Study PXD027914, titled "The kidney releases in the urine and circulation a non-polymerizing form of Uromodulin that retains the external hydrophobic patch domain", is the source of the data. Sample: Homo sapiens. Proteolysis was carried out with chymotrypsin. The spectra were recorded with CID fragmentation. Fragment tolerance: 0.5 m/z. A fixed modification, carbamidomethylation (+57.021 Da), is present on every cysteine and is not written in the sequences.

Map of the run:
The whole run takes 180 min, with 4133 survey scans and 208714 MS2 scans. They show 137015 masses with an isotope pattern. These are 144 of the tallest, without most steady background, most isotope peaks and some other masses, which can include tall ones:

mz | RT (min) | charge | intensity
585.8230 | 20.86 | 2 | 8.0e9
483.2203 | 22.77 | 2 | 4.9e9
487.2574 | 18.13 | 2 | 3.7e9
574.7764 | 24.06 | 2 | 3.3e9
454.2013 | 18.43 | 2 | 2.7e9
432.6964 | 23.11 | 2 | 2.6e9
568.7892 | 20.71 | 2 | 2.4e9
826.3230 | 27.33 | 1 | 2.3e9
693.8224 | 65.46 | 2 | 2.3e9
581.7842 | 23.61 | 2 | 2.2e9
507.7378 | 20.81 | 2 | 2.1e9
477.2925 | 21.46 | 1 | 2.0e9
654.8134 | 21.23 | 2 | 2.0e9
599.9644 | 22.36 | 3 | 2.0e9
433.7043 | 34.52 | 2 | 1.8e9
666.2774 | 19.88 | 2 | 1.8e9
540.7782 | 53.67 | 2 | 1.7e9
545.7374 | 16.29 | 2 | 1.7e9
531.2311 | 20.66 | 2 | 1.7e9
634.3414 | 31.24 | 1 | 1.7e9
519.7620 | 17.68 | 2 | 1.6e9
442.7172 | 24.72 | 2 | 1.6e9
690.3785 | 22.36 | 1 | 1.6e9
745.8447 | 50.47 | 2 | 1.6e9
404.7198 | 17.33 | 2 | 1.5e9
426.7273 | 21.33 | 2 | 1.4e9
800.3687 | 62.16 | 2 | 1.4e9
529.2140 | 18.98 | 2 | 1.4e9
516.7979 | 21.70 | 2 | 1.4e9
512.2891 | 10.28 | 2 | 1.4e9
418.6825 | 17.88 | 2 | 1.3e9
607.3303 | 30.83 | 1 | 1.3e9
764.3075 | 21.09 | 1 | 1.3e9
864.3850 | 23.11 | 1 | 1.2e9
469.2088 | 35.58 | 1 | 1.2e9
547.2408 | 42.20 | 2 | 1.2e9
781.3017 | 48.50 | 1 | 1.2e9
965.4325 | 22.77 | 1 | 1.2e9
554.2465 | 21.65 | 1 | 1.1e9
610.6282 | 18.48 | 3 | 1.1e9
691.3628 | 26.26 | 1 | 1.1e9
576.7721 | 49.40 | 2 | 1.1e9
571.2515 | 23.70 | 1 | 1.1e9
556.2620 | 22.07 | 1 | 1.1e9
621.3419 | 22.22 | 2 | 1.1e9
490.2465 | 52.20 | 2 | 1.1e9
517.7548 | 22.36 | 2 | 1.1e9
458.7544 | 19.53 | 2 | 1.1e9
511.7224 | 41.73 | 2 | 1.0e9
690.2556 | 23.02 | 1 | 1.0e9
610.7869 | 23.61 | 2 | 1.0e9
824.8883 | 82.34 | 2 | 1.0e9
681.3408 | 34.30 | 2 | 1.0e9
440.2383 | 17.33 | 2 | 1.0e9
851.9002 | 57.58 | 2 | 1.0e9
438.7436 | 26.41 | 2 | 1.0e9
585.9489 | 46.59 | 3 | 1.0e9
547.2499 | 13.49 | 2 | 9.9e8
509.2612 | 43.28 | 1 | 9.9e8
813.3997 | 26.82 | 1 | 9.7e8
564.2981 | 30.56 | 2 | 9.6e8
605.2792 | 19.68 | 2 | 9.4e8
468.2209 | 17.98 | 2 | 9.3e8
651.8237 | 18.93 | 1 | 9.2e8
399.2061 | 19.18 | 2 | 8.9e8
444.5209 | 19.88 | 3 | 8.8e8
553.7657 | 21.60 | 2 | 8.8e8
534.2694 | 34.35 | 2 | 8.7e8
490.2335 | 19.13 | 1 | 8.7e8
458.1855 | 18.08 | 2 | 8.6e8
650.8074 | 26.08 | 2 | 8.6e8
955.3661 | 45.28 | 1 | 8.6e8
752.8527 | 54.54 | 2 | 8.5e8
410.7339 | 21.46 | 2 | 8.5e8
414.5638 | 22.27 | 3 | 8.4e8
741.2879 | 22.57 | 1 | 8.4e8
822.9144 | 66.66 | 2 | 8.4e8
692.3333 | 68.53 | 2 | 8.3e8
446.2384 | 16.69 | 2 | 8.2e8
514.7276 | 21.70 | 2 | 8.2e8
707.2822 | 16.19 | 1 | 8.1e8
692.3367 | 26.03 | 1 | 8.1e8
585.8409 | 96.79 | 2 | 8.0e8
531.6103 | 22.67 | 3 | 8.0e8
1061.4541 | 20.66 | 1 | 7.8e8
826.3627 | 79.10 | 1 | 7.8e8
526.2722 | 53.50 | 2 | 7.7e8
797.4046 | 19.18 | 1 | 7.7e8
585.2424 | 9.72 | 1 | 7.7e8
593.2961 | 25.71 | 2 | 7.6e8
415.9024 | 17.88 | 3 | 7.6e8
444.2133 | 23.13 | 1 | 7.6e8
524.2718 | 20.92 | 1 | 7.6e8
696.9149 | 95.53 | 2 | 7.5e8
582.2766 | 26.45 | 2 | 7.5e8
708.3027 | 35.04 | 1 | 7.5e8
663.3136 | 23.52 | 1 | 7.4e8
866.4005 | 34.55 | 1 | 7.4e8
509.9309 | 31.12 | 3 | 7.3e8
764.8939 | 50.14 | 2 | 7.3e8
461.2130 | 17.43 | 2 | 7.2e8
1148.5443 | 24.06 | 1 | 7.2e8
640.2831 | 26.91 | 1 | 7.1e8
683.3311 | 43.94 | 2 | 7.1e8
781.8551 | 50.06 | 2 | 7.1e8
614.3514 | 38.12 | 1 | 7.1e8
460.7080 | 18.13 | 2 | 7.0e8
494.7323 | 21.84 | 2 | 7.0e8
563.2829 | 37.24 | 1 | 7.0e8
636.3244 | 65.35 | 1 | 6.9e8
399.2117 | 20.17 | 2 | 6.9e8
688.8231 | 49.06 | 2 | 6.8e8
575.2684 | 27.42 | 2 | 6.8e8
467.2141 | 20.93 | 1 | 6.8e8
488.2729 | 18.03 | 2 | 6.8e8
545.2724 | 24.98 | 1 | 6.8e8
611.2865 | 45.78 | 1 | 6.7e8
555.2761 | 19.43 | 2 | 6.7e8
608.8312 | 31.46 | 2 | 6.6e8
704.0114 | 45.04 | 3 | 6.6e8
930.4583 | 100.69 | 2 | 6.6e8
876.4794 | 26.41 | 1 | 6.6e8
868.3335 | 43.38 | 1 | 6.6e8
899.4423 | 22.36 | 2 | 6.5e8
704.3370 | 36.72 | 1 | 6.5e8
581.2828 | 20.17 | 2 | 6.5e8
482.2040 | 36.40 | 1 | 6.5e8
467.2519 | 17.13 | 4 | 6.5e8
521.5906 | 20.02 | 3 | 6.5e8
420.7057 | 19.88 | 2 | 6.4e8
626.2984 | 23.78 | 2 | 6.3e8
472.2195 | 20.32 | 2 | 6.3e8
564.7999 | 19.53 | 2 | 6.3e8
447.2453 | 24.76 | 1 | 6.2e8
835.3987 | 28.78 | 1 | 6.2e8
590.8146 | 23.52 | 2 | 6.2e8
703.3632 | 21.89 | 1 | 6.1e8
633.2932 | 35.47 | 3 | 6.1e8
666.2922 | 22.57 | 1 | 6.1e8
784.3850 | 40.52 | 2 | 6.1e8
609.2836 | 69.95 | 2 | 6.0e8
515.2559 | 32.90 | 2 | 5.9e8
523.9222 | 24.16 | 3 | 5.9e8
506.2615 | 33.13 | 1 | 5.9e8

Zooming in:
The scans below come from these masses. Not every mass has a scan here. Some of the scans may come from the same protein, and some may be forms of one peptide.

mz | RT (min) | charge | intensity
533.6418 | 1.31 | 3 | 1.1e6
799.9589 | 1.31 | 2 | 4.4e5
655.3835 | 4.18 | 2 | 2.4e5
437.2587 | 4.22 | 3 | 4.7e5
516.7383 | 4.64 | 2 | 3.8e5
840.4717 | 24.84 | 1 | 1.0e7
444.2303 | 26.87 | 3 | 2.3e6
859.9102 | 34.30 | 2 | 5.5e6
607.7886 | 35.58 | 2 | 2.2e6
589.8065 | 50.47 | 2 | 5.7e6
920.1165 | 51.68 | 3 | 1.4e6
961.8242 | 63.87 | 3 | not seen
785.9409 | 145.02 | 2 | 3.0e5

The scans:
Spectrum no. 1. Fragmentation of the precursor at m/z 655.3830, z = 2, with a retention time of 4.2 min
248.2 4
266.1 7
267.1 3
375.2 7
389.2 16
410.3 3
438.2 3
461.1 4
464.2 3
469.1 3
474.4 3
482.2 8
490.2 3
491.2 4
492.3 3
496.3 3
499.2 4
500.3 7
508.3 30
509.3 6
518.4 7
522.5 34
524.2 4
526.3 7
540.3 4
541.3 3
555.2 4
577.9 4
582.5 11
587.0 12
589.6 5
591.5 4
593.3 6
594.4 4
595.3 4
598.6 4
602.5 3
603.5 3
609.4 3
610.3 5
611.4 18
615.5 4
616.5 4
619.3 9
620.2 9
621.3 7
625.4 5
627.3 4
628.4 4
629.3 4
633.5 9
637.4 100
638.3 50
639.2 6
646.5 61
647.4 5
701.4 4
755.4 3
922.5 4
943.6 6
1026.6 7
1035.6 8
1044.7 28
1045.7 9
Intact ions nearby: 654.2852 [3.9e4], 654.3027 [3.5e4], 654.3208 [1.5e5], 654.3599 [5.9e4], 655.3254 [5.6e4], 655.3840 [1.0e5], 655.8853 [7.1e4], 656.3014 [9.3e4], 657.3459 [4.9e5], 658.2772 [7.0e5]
Peptide: HKTSTGAPAAIKK (prob. 0.99)
Fragment assignments:
248.2  b2-18
266.1  b2
555.2  b5
582.5  b12(2+)
587.0  y12(2+)
595.3  b6-17
627.3  y6
646.5  prec-18(2+)
755.4  y8
922.5  b10
943.6  y10
1026.6  y11-18
1035.6  b11
1044.7  y11
1045.7  y11 isotope

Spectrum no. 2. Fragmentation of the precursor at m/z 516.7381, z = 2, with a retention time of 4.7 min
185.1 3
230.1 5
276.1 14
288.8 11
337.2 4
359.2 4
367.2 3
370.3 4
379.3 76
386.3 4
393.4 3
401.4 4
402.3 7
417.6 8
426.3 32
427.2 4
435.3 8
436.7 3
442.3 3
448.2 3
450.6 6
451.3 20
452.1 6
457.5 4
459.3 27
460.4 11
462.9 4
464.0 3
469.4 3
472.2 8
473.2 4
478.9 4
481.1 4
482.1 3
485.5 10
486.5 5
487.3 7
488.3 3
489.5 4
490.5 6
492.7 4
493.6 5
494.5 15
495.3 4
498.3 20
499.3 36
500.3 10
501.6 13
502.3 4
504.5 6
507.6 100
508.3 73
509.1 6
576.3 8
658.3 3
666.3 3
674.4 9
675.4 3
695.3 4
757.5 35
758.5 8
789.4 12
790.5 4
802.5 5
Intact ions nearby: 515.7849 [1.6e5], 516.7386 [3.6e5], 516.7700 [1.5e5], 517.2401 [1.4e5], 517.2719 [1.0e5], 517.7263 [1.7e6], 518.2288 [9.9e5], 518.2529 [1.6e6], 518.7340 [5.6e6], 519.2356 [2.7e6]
Peptide: CDPRHGKY (prob. 0.99)
Fragment assignments:
276.1  b2
367.2  y3
379.3  y6(2+)
426.3  b7(2+)
507.6  prec-18(2+)
666.3  b5
757.5  y6
758.5  y6 isotope

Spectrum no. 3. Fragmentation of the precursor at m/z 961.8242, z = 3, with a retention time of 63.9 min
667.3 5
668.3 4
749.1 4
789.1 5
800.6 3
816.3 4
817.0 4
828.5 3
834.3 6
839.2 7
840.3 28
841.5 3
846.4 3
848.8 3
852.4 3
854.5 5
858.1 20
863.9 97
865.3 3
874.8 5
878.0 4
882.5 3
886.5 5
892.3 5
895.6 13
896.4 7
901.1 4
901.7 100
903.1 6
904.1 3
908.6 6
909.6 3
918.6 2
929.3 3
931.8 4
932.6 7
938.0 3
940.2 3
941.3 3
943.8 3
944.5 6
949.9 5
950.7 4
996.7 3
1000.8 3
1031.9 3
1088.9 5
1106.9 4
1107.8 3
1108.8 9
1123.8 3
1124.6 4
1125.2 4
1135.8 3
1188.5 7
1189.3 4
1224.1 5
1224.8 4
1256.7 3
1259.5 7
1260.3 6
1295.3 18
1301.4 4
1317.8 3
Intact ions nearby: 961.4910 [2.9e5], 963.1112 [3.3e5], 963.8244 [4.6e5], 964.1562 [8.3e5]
Peptide: GPKPALKEGN(deam)PEEDLTADKANAQAAALY (prob. 0.50); or VRRPDPIDWSLKYKTPDFESTGLY (prob. 0.15)
Fragment assignments under the best match:
840.3  b25(3+)
858.1  b26-18(3+) or b26-17(3+)
863.9  b26(3+)
895.6  b27-18(3+)
901.7  b27(3+)
1295.3  b26(2+)

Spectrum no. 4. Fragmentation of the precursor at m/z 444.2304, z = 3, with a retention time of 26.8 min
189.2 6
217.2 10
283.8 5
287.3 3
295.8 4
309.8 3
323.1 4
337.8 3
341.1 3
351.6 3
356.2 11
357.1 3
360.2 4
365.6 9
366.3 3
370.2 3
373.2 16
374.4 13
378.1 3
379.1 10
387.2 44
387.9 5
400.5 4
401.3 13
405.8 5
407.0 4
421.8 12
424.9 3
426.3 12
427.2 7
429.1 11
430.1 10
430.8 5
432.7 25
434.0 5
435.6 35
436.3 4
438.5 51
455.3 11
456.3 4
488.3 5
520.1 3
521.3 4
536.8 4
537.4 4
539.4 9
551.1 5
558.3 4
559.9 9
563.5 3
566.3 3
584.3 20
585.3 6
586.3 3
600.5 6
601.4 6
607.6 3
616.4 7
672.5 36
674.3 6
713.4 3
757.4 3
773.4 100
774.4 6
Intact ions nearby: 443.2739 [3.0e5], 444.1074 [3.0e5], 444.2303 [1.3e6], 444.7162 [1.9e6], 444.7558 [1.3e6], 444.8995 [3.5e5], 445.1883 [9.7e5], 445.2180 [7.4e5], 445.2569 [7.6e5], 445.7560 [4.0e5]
Peptide: VLHNGPEEVSHL (prob. 0.99)
Fragment assignments:
356.2  y3
357.1  y3 isotope
438.5  prec-18(3+)
455.3  y4
456.3  y4 isotope
521.3  b5
559.9  y10(2+)
566.3  y5-18
584.3  y5
585.3  y5 isotope
713.4  y6

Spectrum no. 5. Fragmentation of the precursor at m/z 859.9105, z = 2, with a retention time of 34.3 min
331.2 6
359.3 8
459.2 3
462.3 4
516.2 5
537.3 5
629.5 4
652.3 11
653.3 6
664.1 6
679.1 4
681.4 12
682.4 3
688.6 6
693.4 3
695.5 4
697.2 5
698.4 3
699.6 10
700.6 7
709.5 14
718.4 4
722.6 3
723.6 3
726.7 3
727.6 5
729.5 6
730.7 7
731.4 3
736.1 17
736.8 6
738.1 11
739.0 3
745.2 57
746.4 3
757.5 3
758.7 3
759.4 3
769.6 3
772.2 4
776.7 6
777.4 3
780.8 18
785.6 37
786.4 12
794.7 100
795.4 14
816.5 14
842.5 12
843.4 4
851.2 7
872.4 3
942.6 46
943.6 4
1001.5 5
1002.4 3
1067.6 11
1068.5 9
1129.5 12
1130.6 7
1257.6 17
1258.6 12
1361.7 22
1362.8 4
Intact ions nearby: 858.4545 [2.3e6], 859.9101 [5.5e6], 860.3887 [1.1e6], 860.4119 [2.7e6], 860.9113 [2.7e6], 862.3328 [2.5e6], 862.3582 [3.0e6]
Peptide: IGQQSSRDEQGACAVL (prob. 0.99)
Fragment assignments:
462.3  y4
709.5  b13(2+)
718.4  y7
729.5  a7
745.2  b14(2+)
757.5  b7
785.6  b15-18(2+)
794.7  b15(2+) or y15-18(2+)
872.4  b8
1001.5  b9
1002.4  b9 isotope
1129.5  b10
1130.6  b10 isotope
1257.6  b12
1258.6  b12 isotope

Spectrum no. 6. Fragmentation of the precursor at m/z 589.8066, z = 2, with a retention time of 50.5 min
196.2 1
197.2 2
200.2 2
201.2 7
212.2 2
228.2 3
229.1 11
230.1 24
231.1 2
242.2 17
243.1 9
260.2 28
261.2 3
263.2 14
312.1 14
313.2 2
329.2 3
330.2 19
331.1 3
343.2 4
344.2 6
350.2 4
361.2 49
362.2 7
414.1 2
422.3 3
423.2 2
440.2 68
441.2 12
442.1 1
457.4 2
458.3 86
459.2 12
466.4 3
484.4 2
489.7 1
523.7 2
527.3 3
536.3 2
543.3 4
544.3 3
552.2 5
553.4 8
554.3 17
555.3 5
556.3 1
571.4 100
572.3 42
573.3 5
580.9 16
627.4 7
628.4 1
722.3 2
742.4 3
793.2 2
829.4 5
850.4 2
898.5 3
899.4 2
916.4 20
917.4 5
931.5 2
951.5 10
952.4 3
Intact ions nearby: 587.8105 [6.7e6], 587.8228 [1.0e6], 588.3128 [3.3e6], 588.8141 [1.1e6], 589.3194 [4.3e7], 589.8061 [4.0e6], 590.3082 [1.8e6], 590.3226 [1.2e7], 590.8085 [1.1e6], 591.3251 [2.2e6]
Peptide: NLTKVADSSPF (prob. 0.99)
Fragment assignments:
228.2  b2
263.2  y2
312.1  b3-17
329.2  b3
350.2  y3
440.2  b4-17
441.2  b4-17 isotope
552.2  y5
580.9  prec-18(2+)
627.4  b6
628.4  b6 isotope
742.4  b7
829.4  b8
898.5  b9-18
916.4  b9
917.4  b9 isotope
951.5  y9
952.4  y9 isotope

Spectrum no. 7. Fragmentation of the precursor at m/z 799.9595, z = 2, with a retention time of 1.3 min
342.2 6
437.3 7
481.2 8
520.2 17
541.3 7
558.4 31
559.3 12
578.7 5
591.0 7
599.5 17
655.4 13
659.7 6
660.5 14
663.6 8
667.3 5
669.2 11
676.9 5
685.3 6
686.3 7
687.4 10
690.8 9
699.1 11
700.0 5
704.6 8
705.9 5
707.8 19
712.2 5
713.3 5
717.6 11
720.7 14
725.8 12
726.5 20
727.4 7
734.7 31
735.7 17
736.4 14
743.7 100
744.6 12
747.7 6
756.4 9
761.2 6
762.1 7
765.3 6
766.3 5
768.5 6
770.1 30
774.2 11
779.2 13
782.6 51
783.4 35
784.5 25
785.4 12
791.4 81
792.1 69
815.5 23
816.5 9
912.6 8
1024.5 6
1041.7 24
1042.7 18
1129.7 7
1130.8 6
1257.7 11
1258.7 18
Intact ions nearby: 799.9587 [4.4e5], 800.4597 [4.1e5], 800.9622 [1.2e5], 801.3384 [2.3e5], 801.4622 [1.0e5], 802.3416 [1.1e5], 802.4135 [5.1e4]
Peptide: KGRKANEKERQAAL (prob. 0.99)
Fragment assignments:
342.2  b3
558.4  y5
559.3  y5 isotope
599.5  b10(2+)
655.4  b6
663.6  b11(2+)
687.4  y6
734.7  b13(2+)
736.4  y13(2+)
756.4  a7
784.5  b7
785.4  b7 isotope
791.4  prec-18(2+)
815.5  y7
816.5  y7 isotope
912.6  b8
1024.5  b9-17
1041.7  b9
1042.7  b9 isotope
1129.7  y10
1130.8  y10 isotope
1257.7  y11

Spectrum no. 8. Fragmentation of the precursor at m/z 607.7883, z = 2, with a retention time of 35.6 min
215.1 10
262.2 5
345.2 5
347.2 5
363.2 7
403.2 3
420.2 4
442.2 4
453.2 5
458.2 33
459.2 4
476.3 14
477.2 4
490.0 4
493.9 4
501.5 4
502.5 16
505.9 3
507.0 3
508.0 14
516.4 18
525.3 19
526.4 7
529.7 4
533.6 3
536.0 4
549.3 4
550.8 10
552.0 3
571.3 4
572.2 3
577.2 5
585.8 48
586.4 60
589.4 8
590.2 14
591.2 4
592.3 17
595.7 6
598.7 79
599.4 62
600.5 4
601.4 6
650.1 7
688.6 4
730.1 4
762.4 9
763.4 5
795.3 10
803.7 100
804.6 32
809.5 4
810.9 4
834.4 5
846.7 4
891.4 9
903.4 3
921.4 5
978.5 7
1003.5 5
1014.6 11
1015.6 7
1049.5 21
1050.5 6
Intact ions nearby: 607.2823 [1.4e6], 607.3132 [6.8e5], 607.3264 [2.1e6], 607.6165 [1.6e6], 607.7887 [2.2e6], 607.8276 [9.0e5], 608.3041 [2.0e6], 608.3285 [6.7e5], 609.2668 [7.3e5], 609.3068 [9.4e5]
Peptide: KYQEGGVESAF (prob. 0.99)
Fragment assignments:
403.2  b3-17
420.2  b3
453.2  y4
516.4  b10-18(2+)
525.3  b10(2+)
549.3  b4
598.7  prec-18(2+)
762.4  b7
763.4  b7 isotope
795.3  y8
891.4  b8
978.5  b9
1049.5  b10
1050.5  b10 isotope

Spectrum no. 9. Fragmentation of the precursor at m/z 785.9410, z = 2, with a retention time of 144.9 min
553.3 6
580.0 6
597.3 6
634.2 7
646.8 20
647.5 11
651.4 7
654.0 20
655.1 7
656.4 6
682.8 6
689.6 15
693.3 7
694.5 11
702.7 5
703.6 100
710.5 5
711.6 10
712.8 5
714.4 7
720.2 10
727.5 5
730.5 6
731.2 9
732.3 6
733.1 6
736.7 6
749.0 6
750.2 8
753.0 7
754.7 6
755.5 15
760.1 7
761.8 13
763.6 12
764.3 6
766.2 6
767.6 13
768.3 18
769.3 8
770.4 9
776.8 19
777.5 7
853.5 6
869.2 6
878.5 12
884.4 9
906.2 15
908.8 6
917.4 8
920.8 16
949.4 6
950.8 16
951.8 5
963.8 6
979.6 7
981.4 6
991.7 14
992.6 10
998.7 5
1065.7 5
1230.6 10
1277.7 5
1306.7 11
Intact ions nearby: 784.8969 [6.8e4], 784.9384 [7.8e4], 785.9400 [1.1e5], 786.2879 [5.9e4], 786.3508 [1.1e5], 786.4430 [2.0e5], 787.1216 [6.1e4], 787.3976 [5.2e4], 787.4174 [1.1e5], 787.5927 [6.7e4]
Peptide: KVLPDPEVISDLVF (prob. 0.99)
Fragment assignments:
553.3  b5
654.0  b12(2+)
693.3  y6
703.6  b13(2+)
776.8  prec-18(2+)
878.5  b8
991.7  b9
992.6  b9 isotope
1230.6  y11
1306.7  b12

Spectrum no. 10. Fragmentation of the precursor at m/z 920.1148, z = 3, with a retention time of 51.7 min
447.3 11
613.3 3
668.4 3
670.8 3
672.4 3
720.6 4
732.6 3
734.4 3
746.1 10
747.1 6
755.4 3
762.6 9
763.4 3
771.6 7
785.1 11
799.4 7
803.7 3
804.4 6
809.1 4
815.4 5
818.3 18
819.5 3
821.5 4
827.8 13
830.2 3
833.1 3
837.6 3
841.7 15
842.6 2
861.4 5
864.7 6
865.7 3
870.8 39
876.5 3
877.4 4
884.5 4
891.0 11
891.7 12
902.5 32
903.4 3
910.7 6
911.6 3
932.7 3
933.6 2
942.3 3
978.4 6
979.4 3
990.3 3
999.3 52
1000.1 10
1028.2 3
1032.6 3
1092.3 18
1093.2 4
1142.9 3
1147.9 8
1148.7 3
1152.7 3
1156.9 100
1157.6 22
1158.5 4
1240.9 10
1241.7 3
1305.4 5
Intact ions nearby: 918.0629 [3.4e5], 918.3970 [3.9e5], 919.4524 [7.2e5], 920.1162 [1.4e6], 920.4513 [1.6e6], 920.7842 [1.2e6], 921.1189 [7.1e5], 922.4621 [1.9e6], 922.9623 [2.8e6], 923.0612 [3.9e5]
Peptide: AIRDSERQGKAQVEIVTDGEEPAEM (prob. 0.99)
Fragment assignments:
447.3  y4
672.4  b6
720.6  b13(2+)
762.6  y7 or y21-18(3+)
785.1  b14(2+)
827.8  b23(3+)
841.7  b15(2+)
870.8  b24(3+)
877.4  y8
891.0  b16(2+)
978.4  y9
979.4  y9 isotope
999.3  b18(2+)
1092.3  b20(2+)
1156.9  b21(2+)
1240.9  b23(2+)
1305.4  b24(2+)

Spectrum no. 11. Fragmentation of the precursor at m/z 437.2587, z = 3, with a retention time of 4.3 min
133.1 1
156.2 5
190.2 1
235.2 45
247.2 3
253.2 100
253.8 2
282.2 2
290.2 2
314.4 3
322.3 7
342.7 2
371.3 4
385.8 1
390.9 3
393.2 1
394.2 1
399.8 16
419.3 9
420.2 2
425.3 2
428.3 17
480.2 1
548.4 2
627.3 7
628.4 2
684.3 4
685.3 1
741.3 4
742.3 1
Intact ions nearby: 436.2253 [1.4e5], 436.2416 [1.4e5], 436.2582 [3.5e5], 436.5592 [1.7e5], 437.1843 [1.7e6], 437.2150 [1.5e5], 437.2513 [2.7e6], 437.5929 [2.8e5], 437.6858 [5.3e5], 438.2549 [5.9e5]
Peptide: HKTSTGAPAAIKK (prob. 0.40)
Fragment assignments:
314.4  y6(2+)
371.3  y3-17
390.9  b8(2+)
428.3  y9(2+)
627.3  y6
628.4  y6 isotope

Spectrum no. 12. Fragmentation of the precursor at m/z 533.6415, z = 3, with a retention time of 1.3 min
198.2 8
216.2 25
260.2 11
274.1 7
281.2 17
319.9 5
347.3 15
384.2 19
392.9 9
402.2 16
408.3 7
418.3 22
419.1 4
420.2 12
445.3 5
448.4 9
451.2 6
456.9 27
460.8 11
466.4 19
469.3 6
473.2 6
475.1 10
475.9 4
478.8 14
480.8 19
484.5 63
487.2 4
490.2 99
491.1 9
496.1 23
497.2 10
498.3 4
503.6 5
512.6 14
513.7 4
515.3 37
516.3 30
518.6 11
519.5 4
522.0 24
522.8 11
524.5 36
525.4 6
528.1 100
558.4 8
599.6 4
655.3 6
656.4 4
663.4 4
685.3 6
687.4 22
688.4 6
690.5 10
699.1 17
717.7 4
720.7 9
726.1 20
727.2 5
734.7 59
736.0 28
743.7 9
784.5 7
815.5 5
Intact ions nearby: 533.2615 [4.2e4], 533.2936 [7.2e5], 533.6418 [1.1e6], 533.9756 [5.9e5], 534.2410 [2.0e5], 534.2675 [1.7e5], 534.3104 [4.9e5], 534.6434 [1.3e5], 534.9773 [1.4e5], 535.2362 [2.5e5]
The same neutral mass as scan 7, at another charge and at about the same time. Recurring here: scan 7's b7, b10(2+), b11(2+), b13(2+), y5, y6, y7 and y13(2+).
Peptide: KGRKANEKERQAAL (prob. 0.99)
Fragment assignments:
274.1  y3
392.9  b7(2+)
402.2  y4
408.3  y7(2+)
420.2  y11(3+)
456.9  b8(2+)
490.2  b13(3+)
558.4  y5
599.6  b10(2+)
655.3  b6
663.4  b11(2+)
687.4  y6
688.4  y6 isotope
699.1  b12(2+)
734.7  b13(2+)
736.0  y13(2+)
784.5  b7
815.5  y7

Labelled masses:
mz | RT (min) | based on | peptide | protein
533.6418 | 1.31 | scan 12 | KGRKANEKERQAAL | CAPG
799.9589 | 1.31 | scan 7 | KGRKANEKERQAAL | CAPG
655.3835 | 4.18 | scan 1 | HKTSTGAPAAIKK | CAPG
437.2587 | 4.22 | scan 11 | HKTSTGAPAAIKK (only a guess) | CAPG, if the peptide is right
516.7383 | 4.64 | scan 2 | CDPRHGKY | TUBA1A (or a close relative)
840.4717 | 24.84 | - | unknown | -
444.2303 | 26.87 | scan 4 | VLHNGPEEVSHL | CAPG
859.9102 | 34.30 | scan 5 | IGQQSSRDEQGACAVL | CAPG
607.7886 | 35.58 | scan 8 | KYQEGGVESAF | CAPG
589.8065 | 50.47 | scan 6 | NLTKVADSSPF | CAPG
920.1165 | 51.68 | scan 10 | AIRDSERQGKAQVEIVTDGEEPAEM | CAPG
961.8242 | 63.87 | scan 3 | GPKPALKEGN(deam)PEEDLTADKANAQAAALY (uncertain) | CAPG, if the peptide is right
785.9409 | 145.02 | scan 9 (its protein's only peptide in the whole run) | KVLPDPEVISDLVF | NEO1 (rests on one peptide)

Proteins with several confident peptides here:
- Scans 1, 4, 5, 6, 7, 8, 10 and 12: 7 peptides of Macrophage-capping protein (CAPG, P40121). These scans cover residues 50-61, 65-80, 115-138, 196-220, 262-272 and 297-310 of its 348 residues. Scans 3 and 11 may belong here too.